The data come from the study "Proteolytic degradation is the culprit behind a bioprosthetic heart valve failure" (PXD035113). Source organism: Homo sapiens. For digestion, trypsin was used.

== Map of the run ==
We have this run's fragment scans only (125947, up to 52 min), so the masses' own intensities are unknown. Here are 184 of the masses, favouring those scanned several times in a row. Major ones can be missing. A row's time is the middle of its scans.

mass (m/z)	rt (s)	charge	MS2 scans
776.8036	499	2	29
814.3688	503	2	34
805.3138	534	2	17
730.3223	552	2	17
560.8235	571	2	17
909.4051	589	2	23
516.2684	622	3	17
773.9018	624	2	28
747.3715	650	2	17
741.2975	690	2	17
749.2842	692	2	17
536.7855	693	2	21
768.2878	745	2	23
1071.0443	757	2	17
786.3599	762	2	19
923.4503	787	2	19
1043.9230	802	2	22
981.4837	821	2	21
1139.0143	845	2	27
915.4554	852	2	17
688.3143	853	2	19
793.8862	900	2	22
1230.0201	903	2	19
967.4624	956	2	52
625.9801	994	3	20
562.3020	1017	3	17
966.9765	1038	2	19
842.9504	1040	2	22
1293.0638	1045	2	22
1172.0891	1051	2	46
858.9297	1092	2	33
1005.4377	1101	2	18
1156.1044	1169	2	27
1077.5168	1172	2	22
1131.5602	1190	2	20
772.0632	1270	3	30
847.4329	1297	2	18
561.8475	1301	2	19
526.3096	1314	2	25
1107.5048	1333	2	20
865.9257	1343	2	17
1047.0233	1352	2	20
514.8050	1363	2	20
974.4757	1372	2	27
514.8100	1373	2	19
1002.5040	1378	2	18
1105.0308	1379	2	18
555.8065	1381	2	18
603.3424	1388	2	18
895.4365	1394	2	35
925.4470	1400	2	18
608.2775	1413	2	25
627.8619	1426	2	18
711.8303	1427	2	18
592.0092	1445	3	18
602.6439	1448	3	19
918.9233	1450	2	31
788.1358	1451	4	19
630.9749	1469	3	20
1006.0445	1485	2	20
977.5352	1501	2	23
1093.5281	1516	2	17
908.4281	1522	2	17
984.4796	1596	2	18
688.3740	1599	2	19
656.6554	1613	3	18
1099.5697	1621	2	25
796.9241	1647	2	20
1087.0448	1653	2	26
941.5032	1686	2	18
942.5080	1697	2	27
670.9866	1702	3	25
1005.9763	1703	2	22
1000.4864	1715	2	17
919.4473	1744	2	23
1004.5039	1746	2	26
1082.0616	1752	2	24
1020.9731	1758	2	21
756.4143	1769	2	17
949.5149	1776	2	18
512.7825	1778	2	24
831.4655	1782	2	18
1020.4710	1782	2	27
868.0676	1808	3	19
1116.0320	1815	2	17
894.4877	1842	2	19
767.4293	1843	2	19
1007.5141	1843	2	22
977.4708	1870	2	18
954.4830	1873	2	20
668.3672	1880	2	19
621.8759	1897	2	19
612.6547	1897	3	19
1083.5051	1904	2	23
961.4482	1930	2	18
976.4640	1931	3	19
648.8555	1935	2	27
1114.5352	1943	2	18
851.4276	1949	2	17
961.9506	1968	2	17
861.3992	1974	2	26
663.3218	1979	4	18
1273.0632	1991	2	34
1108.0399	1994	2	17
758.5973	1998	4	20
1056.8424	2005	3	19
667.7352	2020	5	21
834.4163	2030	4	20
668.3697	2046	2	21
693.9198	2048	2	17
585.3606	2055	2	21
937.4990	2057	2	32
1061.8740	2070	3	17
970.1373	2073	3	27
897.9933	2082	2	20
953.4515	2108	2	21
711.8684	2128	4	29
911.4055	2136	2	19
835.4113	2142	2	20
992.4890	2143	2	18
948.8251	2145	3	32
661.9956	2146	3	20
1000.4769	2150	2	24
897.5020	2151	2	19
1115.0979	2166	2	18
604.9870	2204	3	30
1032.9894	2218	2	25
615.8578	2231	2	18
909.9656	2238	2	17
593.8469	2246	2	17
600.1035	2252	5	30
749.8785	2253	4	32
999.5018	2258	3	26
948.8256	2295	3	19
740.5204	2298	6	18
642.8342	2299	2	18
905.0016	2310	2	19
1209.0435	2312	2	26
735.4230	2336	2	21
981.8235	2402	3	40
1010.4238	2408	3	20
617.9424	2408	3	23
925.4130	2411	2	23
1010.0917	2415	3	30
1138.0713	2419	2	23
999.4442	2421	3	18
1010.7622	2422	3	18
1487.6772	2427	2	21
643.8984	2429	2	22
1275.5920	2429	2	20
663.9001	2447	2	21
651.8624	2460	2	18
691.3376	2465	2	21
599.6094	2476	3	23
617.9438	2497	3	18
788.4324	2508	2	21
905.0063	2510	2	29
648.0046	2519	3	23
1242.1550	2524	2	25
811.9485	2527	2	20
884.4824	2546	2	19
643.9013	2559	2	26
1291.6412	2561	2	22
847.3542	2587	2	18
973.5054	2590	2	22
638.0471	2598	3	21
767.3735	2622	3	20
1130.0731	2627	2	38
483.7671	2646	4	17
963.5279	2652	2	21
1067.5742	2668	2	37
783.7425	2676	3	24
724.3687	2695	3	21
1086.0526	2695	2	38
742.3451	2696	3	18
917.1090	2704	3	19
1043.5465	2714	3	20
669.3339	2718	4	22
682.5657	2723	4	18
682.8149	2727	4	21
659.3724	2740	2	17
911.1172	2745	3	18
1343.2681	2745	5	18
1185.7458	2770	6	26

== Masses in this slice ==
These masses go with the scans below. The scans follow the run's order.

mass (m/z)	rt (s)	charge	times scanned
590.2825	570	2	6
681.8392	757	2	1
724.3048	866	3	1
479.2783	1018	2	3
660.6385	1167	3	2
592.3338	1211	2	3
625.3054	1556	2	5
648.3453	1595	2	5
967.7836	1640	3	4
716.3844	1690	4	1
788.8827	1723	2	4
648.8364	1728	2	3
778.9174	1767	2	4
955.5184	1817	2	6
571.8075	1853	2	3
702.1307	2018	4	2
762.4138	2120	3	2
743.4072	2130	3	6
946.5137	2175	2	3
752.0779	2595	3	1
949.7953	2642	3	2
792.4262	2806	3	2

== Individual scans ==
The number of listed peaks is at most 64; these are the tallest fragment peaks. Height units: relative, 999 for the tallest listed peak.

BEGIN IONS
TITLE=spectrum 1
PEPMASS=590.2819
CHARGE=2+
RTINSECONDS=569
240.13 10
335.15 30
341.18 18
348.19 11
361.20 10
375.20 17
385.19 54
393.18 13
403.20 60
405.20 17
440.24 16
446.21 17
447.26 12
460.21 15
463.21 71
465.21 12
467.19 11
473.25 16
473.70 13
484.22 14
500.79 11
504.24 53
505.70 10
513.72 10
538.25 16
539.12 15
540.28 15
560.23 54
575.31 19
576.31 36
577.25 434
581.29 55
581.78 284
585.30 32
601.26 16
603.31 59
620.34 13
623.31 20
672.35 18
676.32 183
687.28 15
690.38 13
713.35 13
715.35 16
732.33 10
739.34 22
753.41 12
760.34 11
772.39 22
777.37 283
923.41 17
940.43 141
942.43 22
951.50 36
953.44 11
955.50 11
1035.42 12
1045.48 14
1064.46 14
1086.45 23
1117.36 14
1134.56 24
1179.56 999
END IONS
Proposed peptide: (-17.03)-QKYTVNQC(+57.02)R
Confidence: firm
Alternative assignments: none in contention
Ion assignments:
- 240.13: b2
- 335.15: y2
- 375.20: a3
- 385.19: b3-H2O
- 403.20: b3
- 463.21: y3
- 504.24: b4
- 560.23: y4-NH3
- 575.31: a5
- 577.25: y4
- 585.30: b5-H2O
- 603.31: b5
- 676.32: y5
- 760.34: y6-NH3
- 777.37: y6
- 923.41: y7-NH3
- 940.43: y7
- 1179.56: prec

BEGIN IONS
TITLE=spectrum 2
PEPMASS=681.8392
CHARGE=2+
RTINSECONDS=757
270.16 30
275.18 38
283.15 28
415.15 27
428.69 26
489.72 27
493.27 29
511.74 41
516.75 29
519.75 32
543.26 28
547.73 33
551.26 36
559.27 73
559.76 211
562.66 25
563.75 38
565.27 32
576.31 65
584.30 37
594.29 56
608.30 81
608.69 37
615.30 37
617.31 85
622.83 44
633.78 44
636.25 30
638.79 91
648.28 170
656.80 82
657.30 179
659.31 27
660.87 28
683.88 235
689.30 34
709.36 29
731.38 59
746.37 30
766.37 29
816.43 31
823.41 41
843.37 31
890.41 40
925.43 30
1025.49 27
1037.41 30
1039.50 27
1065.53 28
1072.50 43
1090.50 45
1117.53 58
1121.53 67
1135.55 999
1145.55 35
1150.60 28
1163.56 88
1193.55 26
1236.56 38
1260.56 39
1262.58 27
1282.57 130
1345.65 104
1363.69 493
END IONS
Proposed peptide: no reliable match

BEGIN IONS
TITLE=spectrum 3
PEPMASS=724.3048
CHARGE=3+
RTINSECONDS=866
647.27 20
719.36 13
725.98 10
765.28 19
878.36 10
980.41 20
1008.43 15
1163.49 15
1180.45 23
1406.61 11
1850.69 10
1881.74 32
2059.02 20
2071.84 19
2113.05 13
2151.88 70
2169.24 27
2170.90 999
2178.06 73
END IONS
Proposed peptide: (+57.02)-VHKEC(+57.02)C(+57.02)HGDLLEC(+57.02)ADDR
Confidence: speculative
Alternative assignments: VHKEC(+57.02)C(+57.02)H(+57.02)GDLLEC(+57.02)ADDR, speculative; VH(+57.02)KEC(+57.02)C(+57.02)HGDLLEC(+57.02)ADDR, speculative; VHK(+57.02)EC(+57.02)C(+57.02)HGDLLEC(+57.02)ADDR, speculative
Ion assignments for the leading candidate:
- 647.27: b10²⁺
- 765.28: y6
- 878.36: y7
- 980.41: a7
- 1008.43: b7
- 1163.49: y10
- 1180.45: b9
- 1406.61: b11
- 1881.74: b15
- 2170.90: prec

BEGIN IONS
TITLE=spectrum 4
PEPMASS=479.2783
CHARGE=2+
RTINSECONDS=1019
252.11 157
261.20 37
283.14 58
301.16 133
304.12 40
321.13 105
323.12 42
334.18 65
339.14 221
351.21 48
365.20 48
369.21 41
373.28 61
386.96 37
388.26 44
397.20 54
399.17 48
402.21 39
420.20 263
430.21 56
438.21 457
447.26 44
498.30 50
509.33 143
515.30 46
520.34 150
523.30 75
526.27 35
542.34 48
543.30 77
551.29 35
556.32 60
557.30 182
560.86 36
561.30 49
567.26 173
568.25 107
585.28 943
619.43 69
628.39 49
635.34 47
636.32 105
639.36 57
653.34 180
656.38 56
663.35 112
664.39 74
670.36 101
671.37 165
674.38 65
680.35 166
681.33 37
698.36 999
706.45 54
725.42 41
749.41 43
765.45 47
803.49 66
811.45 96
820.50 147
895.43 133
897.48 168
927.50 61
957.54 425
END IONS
Proposed peptide: HNSVFLIK
Confidence: firm
Alternative assignments: none in contention
Ion assignments:
- 252.11: b2
- 321.13: b3-H2O
- 334.18: internal-SVF
- 339.14: b3
- 373.28: y3
- 420.20: b4-H2O
- 438.21: b4
- 447.26: internal-SVFL
- 520.34: y4
- 567.26: b5-H2O
- 568.25: b5-NH3
- 585.28: b5
- 680.35: b6-H2O
- 681.33: b6-NH3
- 698.36: b6
- 706.45: y6
- 811.45: b7
- 820.50: y7

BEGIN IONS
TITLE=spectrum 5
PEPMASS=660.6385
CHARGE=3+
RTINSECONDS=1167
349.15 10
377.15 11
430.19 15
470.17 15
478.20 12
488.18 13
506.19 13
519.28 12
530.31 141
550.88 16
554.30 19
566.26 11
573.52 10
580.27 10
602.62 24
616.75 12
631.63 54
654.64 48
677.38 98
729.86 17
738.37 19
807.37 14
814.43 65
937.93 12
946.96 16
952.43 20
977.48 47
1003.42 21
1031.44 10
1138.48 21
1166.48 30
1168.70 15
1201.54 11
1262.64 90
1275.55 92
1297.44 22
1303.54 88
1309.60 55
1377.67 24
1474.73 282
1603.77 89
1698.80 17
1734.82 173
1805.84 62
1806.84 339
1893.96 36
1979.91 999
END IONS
Proposed peptide: SSAMEPDREYHFGQAVR
Confidence: firm
Alternative assignments: none in contention
Ion assignments:
- 377.15: b4
- 478.20: a5
- 488.18: b5-H2O
- 506.19: b5
- 530.31: y5
- 602.62: y15³⁺
- 631.63: y16³⁺
- 654.64: prec-H2O³⁺
- 677.38: y6
- 814.43: y7
- 937.93: y16-H2O²⁺
- 1003.42: b9
- 1138.48: a10
- 1166.48: b10
- 1262.64: y10
- 1275.55: a11
- 1303.54: b11
- 1377.67: y11
- 1474.73: y12
- 1603.77: y13
- 1734.82: y14
- 1805.84: y15
- 1979.91: prec

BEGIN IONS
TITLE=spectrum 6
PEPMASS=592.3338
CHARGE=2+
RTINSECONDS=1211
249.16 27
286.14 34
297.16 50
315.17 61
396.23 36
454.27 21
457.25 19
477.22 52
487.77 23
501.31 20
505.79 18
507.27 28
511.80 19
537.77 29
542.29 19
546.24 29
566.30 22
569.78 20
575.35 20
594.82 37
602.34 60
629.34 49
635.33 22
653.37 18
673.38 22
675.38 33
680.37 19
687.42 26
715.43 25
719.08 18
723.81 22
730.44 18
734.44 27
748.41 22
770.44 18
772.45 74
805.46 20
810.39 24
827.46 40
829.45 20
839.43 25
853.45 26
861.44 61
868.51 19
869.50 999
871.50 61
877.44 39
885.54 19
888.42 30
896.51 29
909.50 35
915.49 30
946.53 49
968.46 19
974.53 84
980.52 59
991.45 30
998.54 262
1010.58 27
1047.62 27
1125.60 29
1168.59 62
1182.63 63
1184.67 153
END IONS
Proposed peptide: GKEPGLQIWR
Confidence: firm
Alternative assignments: none in contention
Ion assignments:
- 297.16: b3-H2O
- 315.17: b3
- 396.23: internal-PGLQ
- 457.25: y3-NH3
- 602.34: y4
- 715.43: y5
- 772.45: y6
- 805.46: b8-H2O
- 869.50: y7
- 998.54: y8

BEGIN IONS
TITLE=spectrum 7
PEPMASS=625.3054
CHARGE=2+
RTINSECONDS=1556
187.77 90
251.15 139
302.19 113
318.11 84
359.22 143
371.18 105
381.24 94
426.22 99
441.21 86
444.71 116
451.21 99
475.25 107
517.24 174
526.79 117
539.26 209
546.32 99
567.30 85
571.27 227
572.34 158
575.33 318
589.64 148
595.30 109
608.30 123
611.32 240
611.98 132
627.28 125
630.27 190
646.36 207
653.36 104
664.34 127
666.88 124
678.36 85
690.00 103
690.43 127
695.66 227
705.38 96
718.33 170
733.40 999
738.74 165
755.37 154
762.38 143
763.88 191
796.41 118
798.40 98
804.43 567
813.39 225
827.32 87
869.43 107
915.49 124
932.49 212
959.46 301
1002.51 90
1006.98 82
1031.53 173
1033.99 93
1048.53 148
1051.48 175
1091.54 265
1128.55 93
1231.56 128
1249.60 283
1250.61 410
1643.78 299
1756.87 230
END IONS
Proposed peptide: MADQASAWLTR
Confidence: firm
Alternative assignments: none in contention
Ion assignments:
- 318.11: b3
- 575.33: y4
- 646.36: y5
- 733.40: y6
- 804.43: y7
- 932.49: y8
- 1249.60: prec
- 1250.61: prec isotope

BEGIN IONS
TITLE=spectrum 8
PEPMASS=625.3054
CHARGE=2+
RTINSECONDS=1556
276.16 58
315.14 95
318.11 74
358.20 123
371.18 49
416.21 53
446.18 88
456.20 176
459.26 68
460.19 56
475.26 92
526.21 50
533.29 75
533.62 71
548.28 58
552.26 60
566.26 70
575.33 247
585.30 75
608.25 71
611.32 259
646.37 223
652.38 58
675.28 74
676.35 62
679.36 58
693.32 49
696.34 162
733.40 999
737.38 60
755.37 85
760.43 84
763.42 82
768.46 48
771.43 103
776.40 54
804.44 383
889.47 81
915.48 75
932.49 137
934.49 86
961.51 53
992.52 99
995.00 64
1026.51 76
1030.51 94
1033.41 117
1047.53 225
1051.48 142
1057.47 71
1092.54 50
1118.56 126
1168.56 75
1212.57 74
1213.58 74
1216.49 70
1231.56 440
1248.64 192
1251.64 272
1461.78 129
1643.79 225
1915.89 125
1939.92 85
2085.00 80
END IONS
The same precursor as scan 7 and at about the same time. Shared peaks include scan 7's b3, y4, y5, y6, y7 and y8.
Proposed peptide: MADQASAWLTR
Confidence: firm
Alternative assignments: none in contention
Ion assignments:
- 276.16: y2
- 318.11: b3
- 358.20: y6-H2O²⁺
- 446.18: b4
- 575.33: y4
- 646.37: y5
- 675.28: b7
- 733.40: y6
- 804.44: y7
- 915.48: y8-NH3
- 932.49: y8
- 1030.51: y9-NH3
- 1047.53: y9
- 1057.47: b10-H2O
- 1118.56: y10

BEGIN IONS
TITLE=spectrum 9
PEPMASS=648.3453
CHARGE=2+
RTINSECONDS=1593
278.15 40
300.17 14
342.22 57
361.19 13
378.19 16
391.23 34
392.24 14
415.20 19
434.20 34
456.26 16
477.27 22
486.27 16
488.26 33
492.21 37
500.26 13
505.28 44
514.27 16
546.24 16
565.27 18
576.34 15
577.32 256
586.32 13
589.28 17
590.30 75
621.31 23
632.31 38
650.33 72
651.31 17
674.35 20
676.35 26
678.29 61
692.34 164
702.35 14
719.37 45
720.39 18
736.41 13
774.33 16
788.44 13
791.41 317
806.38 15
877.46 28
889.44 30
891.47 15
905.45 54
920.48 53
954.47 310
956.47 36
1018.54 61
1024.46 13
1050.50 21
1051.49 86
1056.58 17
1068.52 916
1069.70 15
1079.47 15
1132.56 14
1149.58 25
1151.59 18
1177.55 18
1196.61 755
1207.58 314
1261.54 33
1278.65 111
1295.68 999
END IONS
Proposed peptide: VKNYVDWIMK
Confidence: firm
Alternative assignments: none in contention
Ion assignments:
- 278.15: y2
- 300.17: internal-WI
- 342.22: b3
- 391.23: y3
- 492.21: internal-NYVD
- 505.28: b4
- 514.27: internal-VDWI
- 546.24: internal-DWIM
- 577.32: y4
- 590.30: y9-NH3²⁺
- 692.34: y5
- 719.37: b6
- 791.41: y6
- 877.46: a7
- 905.45: b7
- 954.47: y7
- 1018.54: b8
- 1050.50: y8-H2O
- 1051.49: y8-NH3
- 1068.52: y8
- 1132.56: b9-NH3
- 1149.58: b9
- 1196.61: y9
- 1295.68: prec

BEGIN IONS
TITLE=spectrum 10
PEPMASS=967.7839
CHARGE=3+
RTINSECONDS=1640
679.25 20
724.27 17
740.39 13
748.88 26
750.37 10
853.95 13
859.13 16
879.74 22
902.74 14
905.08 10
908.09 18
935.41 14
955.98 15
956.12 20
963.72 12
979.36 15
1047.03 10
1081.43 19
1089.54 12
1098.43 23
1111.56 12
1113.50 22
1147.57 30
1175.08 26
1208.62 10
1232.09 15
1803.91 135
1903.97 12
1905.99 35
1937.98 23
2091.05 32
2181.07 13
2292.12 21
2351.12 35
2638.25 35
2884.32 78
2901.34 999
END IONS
Proposed peptide: YTC(+57.02)QGNSWTPPISNSLTC(+57.02)EKDTLTK
Confidence: good
Alternative assignments: none in contention
Ion assignments:
- 724.27: b6
- 748.88: y13²⁺
- 853.95: y15²⁺
- 879.74: y23³⁺
- 979.36: b8-H2O
- 1089.54: y19²⁺
- 1098.43: b9
- 1175.08: y21²⁺
- 1208.62: y10
- 1803.91: y16
- 2091.05: y18
- 2292.12: y20
- 2901.34: prec

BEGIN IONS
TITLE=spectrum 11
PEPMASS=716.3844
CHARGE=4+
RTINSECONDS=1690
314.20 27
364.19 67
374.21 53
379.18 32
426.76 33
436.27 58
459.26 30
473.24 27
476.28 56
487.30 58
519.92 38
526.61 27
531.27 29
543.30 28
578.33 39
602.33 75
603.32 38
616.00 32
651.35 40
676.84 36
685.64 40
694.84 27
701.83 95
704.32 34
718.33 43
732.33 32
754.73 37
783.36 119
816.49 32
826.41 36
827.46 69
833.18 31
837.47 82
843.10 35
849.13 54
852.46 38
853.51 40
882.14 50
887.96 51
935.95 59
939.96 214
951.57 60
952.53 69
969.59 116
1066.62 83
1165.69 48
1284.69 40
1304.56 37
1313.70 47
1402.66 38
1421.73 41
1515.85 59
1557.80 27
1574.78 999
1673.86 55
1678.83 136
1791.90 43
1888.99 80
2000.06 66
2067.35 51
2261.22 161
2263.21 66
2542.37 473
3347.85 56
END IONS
Proposed peptide: ITPGKPYILTVPGH(+57.02)LDEMQLDIQAR
Confidence: speculative
Alternative assignments: ITPGKPYILTVPGHLDEM(+57.02)QLDIQAR, speculative; ITPGKPYILTVPGHLD(+57.02)EMQLDIQAR, speculative; ITPGKPYILTVPGHLDE(+57.02)MQLDIQAR, speculative
Ion assignments for the leading candidate:
- 426.76: b8-H2O²⁺
- 487.30: y4
- 602.33: y5
- 1066.62: b10-H2O
- 1165.69: b11-H2O
- 1888.99: b17
- 2261.22: b20

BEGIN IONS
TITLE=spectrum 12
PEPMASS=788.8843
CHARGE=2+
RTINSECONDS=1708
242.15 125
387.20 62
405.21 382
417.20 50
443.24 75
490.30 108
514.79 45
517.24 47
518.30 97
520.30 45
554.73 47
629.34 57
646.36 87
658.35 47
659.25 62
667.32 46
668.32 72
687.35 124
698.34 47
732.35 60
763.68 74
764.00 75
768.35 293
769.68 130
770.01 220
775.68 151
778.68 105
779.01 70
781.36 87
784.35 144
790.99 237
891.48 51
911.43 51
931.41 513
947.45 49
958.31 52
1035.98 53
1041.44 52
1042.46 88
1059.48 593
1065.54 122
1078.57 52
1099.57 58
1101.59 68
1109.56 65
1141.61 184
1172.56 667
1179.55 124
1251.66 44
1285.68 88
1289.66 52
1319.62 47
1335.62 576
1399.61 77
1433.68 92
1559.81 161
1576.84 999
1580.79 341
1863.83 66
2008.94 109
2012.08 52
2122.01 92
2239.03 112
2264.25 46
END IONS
Proposed peptide: (+57.02)-ALYLQYTDETFR
Confidence: fair
Alternative assignments: none in contention
Ion assignments:
- 242.15: b2
- 405.21: b3
- 490.30: a4
- 518.30: b4
- 646.36: b5
- 668.32: y10²⁺
- 768.35: y6
- 931.41: y7
- 1059.48: y8
- 1172.56: y9
- 1335.62: y10

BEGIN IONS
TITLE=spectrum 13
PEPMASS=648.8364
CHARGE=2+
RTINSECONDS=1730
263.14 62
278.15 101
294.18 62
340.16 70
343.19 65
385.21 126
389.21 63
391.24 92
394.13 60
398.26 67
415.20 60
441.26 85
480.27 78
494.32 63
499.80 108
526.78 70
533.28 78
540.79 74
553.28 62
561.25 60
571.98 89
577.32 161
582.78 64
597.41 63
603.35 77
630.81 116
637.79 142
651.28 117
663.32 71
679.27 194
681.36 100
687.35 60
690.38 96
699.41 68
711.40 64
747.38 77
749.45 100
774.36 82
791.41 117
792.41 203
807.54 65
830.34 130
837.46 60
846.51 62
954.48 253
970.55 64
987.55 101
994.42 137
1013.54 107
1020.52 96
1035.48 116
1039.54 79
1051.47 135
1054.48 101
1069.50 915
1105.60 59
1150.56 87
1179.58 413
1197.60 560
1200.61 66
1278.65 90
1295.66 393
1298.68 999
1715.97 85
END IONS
Relative to scan 9, the neutral mass is about 0.98 Da heavier. Recurring here: scan 9's y2, y3, y4, y6 and y7. Moved by the same mass: scan 9's b9 to 1150.56, y8 to 1069.50, y9 to 1197.60.
Proposed peptide: VKN(+0.98)YVDWIMK
Confidence: firm
Alternative assignments: none in contention
Ion assignments:
- 278.15: y2
- 391.24: y3
- 415.20: internal-DWI
- 577.32: y4
- 791.41: y6
- 954.48: y7
- 1069.50: y8
- 1150.56: b9
- 1179.58: y9-H2O
- 1197.60: y9

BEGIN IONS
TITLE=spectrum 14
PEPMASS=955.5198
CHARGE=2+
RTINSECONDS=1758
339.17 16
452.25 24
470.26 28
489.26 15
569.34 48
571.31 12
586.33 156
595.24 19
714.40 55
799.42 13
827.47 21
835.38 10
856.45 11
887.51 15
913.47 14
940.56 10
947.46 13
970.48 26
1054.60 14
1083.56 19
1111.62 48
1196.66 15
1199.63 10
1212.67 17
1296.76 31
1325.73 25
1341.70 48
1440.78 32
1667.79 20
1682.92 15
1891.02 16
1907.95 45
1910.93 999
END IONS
Proposed peptide: EVQLVETGGGLIQPGGSLR
Confidence: firm
Alternative assignments: none in contention
Ion assignments:
- 339.17: b3-H2O
- 452.25: b4-H2O
- 470.26: b4
- 569.34: b5
- 586.33: y6
- 714.40: y7
- 799.42: b7
- 827.47: y8
- 856.45: b8
- 913.47: b9
- 940.56: y9
- 970.48: b10
- 1054.60: y11
- 1083.56: b11
- 1111.62: y12
- 1196.66: b12
- 1212.67: y13
- 1341.70: y14
- 1440.78: y15

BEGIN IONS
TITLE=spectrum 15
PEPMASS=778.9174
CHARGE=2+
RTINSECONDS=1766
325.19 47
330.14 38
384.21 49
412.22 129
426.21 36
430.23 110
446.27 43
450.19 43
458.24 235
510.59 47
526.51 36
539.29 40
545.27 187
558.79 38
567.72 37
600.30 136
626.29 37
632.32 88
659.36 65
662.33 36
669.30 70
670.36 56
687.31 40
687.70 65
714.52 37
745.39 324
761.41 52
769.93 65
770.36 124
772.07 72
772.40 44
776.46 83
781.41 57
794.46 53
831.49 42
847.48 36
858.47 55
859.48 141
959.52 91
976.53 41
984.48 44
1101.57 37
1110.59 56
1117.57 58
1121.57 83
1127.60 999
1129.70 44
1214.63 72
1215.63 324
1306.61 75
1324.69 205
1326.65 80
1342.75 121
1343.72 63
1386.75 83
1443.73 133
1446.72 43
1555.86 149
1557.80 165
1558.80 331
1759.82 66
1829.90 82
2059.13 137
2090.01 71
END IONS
Proposed peptide: LTQSPATLSLSPGER
Confidence: firm
Alternative assignments: none in contention
Ion assignments:
- 325.19: b3-H2O
- 412.22: b4-H2O
- 430.23: b4
- 458.24: y4
- 545.27: y5
- 745.39: y7
- 858.47: y8
- 959.52: y9
- 1110.59: y11-NH3
- 1127.60: y11
- 1214.63: y12
- 1324.69: y13-H2O
- 1443.73: y14

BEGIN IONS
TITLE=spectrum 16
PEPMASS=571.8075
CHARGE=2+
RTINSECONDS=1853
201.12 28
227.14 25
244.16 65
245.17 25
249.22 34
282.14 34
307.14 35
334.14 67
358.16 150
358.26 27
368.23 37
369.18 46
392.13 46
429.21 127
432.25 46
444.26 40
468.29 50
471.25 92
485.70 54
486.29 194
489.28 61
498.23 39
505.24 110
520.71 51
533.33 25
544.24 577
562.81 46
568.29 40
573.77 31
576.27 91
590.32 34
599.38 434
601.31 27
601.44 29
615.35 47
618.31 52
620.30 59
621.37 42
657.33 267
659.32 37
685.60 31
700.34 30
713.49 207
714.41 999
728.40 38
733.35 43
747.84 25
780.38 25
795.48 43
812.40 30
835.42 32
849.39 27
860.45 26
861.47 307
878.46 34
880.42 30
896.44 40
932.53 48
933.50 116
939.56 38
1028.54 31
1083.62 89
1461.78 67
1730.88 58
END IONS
Proposed peptide: (-18.01)-EVAFDLEIPK
Confidence: fair
Alternative assignments: none in contention
Ion assignments:
- 227.14: y2-NH3
- 244.16: y2
- 282.14: b3
- 334.14: internal-AFD
- 358.16: internal-DLE
- 429.21: b4
- 468.29: y4-H2O
- 486.29: y4
- 544.24: b5
- 562.81: prec-H2O²⁺
- 599.38: y5
- 657.33: b6
- 714.41: y6
- 861.47: y7
- 932.53: y8

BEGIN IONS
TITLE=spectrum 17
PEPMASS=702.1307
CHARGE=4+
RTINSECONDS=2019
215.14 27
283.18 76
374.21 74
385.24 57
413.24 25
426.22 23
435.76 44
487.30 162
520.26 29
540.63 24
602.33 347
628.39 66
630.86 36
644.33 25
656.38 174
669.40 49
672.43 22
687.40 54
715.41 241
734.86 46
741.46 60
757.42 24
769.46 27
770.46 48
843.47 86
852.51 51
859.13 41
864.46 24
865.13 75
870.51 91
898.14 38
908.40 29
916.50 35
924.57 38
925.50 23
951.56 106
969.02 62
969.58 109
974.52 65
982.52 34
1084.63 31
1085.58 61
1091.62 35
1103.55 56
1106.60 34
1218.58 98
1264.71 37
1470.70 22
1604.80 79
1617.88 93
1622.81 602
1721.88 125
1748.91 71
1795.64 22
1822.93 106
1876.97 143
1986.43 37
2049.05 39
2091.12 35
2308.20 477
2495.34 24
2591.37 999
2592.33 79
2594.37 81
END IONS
Proposed peptide: ITPGKPYILTVPGHLDEMQLDIQAR
Confidence: firm
Alternative assignments: none in contention
Ion assignments:
- 215.14: b2
- 283.18: internal-PGK
- 374.21: y3
- 413.24: y7-H2O²⁺
- 435.76: b8²⁺
- 487.30: y4
- 520.26: internal-PGHLD
- 602.33: y5
- 656.38: internal-PGKPYI
- 669.40: b13²⁺
- 715.41: y6
- 734.86: y12²⁺
- 757.42: b7
- 843.47: y7
- 852.51: b8-H2O
- 864.46: y23³⁺
- 870.51: b8
- 898.14: y24³⁺
- 916.50: b17²⁺
- 974.52: y8
- 1084.63: b10
- 1103.55: y9
- 1106.60: y19²⁺
- 1218.58: y10
- 1604.80: y14-H2O
- 1622.81: y14
- 1721.88: y15
- 1822.93: y16
- 2049.05: y18
- 2091.12: b19
- 2591.37: y23

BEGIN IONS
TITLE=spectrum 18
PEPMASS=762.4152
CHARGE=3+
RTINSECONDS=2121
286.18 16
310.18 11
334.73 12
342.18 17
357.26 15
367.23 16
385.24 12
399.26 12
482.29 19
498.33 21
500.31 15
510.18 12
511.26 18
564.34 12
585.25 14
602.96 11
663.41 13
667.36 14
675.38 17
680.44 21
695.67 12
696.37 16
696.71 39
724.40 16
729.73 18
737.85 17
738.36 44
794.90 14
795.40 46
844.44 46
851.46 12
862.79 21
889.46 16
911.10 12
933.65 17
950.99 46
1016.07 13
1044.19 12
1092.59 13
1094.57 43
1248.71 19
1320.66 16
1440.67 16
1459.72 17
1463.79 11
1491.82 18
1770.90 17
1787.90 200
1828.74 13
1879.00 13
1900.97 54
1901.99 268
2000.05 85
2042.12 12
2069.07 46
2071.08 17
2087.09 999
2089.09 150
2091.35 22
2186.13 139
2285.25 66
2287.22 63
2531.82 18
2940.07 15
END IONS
Proposed peptide: VVSVLTVLHQDWLNGK(+57.02)EYK
Confidence: tentative
Alternative assignments: VVSVLTVLHQDWLNGKE(+57.02)YK, speculative
Ion assignments for the leading candidate:
- 286.18: b3
- 310.18: y2
- 367.23: b4-H2O
- 385.24: b4
- 399.26: internal-VSVL
- 498.33: b5
- 667.36: y16³⁺
- 680.44: b7-H2O
- 696.37: y17³⁺
- 737.85: y11²⁺
- 795.40: y6
- 950.99: y15²⁺
- 1094.57: y8
- 1770.90: y14-NH3
- 1787.90: y14
- 1900.97: y15
- 2000.05: y16
- 2069.07: y17-H2O
- 2087.09: y17
- 2186.13: y18

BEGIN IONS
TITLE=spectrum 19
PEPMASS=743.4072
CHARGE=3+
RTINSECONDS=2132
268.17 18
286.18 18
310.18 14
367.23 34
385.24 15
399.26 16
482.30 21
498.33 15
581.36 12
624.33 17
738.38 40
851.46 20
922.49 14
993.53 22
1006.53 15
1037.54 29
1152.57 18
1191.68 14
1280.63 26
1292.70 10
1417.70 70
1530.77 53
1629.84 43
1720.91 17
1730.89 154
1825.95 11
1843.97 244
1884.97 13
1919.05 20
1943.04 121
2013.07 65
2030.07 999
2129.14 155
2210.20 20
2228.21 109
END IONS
Proposed peptide: VVSVLTVLHQDWLNGKEYK
Confidence: firm
Alternative assignments: none in contention
Ion assignments:
- 268.17: b3-H2O
- 286.18: b3
- 310.18: y2
- 367.23: b4-H2O
- 385.24: b4
- 399.26: internal-VSVL
- 498.33: b5
- 581.36: b6-H2O
- 624.33: y5
- 738.38: y6
- 851.46: y7
- 922.49: y15²⁺
- 1006.53: y17-H2O²⁺
- 1037.54: y8
- 1152.57: y9
- 1191.68: b11
- 1280.63: y10
- 1417.70: y11
- 1530.77: y12
- 1629.84: y13
- 1730.89: y14
- 1825.95: y15-H2O
- 1843.97: y15
- 1919.05: b17
- 1943.04: y16
- 2030.07: y17
- 2129.14: y18
- 2228.21: prec

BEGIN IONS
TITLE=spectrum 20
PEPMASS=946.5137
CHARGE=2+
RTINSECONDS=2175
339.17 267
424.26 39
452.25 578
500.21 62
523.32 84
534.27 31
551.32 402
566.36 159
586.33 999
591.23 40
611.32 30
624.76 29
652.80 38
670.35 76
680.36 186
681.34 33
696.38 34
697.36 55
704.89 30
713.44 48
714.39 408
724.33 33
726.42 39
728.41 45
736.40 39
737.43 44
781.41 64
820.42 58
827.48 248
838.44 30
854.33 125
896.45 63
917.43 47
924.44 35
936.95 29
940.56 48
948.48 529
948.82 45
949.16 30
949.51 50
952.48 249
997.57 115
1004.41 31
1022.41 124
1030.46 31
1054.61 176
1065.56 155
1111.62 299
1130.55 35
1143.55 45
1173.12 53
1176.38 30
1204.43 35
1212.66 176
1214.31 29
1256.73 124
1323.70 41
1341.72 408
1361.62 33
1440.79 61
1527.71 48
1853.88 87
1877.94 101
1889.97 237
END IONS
Relative to scan 14, the neutral mass is about 18.01 Da lighter. Shared peaks include scan 14's y7, y8, y9, y11, y12, y13, y14 and y15. Moved by the same mass: that scan's b4 to 452.25, b5 to 551.32, b7 to 781.41, b8 to 838.44, b10 to 952.48.
Proposed peptide: (-18.01)-EVQLVETGGGLIQPGGSLR
Confidence: fair
Alternative assignments: none in contention
Ion assignments:
- 339.17: b3
- 424.26: a4
- 452.25: b4
- 551.32: b5
- 586.33: y6
- 680.36: b6
- 696.38: y7-H2O
- 697.36: y7-NH3
- 714.39: y7
- 781.41: b7
- 820.42: b8-H2O
- 827.48: y8
- 838.44: b8
- 940.56: y9
- 952.48: b10
- 997.57: y10
- 1054.61: y11
- 1065.56: b11
- 1111.62: y12
- 1212.66: y13
- 1323.70: y14-H2O
- 1341.72: y14
- 1440.79: y15

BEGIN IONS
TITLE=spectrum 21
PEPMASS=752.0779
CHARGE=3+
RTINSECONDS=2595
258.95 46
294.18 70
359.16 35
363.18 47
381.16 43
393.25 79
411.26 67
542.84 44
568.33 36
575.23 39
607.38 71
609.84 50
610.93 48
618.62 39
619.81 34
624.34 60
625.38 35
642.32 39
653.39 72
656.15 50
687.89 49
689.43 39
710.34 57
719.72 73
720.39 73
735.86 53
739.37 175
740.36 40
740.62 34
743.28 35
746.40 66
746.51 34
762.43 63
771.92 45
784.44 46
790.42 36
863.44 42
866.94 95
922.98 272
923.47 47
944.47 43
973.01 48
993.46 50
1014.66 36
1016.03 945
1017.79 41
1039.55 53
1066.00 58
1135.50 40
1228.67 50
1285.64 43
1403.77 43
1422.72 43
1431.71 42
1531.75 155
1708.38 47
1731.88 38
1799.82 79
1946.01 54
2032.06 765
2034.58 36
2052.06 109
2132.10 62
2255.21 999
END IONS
Proposed peptide: (+26.02)-VVSVLTVLHQDWLNGKEYK
Confidence: tentative
Alternative assignments: none in contention
Ion assignments:
- 294.18: b3-H2O
- 393.25: b4-H2O
- 411.26: b4
- 542.84: b10-H2O²⁺
- 607.38: b6-H2O
- 624.34: y5
- 625.38: b6
- 746.40: prec-NH3³⁺
- 1403.77: b12

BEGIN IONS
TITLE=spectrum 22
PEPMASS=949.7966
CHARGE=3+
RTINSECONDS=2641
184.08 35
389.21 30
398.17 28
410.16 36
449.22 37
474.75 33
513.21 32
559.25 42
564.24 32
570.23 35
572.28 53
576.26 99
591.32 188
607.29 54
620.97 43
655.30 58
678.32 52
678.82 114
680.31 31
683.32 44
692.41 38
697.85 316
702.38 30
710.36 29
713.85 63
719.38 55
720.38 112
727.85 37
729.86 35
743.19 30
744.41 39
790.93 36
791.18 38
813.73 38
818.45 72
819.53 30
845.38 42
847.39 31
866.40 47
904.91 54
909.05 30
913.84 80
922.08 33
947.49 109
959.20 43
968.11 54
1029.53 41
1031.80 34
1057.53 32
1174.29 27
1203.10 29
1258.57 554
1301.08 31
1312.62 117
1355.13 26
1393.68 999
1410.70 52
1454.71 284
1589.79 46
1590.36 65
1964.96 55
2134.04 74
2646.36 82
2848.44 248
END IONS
Proposed peptide: AYYN(+0.98)GISLFNNPVPYWEVQPATFR
Confidence: good
Alternative assignments: none in contention
Ion assignments:
- 398.17: b3
- 591.32: y5
- 683.32: b6
- 719.38: y6
- 818.45: y7
- 866.40: b8-NH3
- 947.49: y8
- 1258.57: b11
- 1393.68: y11
- 1454.71: b13
- 1589.79: y13
- 1964.96: y16

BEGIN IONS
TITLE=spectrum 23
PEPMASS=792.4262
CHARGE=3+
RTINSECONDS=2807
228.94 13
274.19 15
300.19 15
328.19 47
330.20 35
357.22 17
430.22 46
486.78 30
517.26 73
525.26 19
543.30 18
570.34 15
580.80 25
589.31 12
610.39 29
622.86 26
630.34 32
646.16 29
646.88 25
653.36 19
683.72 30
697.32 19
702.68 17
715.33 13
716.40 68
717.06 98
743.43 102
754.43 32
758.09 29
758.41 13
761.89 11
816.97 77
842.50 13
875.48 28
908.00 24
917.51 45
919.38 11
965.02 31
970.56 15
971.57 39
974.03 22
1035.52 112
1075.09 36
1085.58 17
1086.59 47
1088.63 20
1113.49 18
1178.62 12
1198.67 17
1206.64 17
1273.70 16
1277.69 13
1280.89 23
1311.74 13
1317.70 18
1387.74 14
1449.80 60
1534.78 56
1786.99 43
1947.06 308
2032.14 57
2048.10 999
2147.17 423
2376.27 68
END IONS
Proposed peptide: DIVTNN(+0.98)GVIHLIDQVLIPDSAK
Confidence: good
Alternative assignments: DIVTN(+0.98)NGVIHLIDQVLIPDSAK, speculative
Ion assignments for the leading candidate:
- 300.19: a3
- 328.19: b3
- 517.26: y5
- 525.26: b5-H2O
- 543.30: y10²⁺
- 580.80: b11-NH3²⁺
- 589.31: b11²⁺
- 630.34: y6
- 697.32: b7-H2O
- 715.33: b7
- 716.40: y13-NH3²⁺
- 743.43: y7
- 758.41: b14-H2O²⁺
- 842.50: y8
- 908.00: y17-H2O²⁺
- 965.02: y18-H2O²⁺
- 970.56: y9
- 974.03: y18²⁺
- 1085.58: y10
- 1198.67: y11
- 1273.70: b12-NH3
- 1311.74: y12
- 1387.74: b13-H2O
- 1947.06: y18
- 2048.10: y19
- 2147.17: y20

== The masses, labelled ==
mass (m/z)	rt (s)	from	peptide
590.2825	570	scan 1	(-17.03)-QKYTVNQC(+57.02)R
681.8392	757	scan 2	no label
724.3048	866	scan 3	(+57.02)-VHKEC(+57.02)C(+57.02)HGDLLEC(+57.02)ADDR (only a guess)
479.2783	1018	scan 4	HNSVFLIK
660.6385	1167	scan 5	SSAMEPDREYHFGQAVR
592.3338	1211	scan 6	GKEPGLQIWR
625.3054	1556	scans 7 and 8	MADQASAWLTR
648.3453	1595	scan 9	VKNYVDWIMK
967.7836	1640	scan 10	YTC(+57.02)QGNSWTPPISNSLTC(+57.02)EKDTLTK
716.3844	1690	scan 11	ITPGKPYILTVPGH(+57.02)LDEMQLDIQAR (only a guess)
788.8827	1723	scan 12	(+57.02)-ALYLQYTDETFR (uncertain)
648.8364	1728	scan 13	VKN(+0.98)YVDWIMK
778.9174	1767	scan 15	LTQSPATLSLSPGER
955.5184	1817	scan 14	EVQLVETGGGLIQPGGSLR
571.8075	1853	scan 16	(-18.01)-EVAFDLEIPK (uncertain)
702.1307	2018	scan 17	ITPGKPYILTVPGHLDEMQLDIQAR
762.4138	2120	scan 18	VVSVLTVLHQDWLNGK(+57.02)EYK (uncertain)
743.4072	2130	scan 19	VVSVLTVLHQDWLNGKEYK
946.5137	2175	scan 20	(-18.01)-EVQLVETGGGLIQPGGSLR (uncertain)
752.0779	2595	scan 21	(+26.02)-VVSVLTVLHQDWLNGKEYK (only a guess)
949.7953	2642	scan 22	AYYN(+0.98)GISLFNNPVPYWEVQPATFR
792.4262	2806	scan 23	DIVTNN(+0.98)GVIHLIDQVLIPDSAK (site uncertain)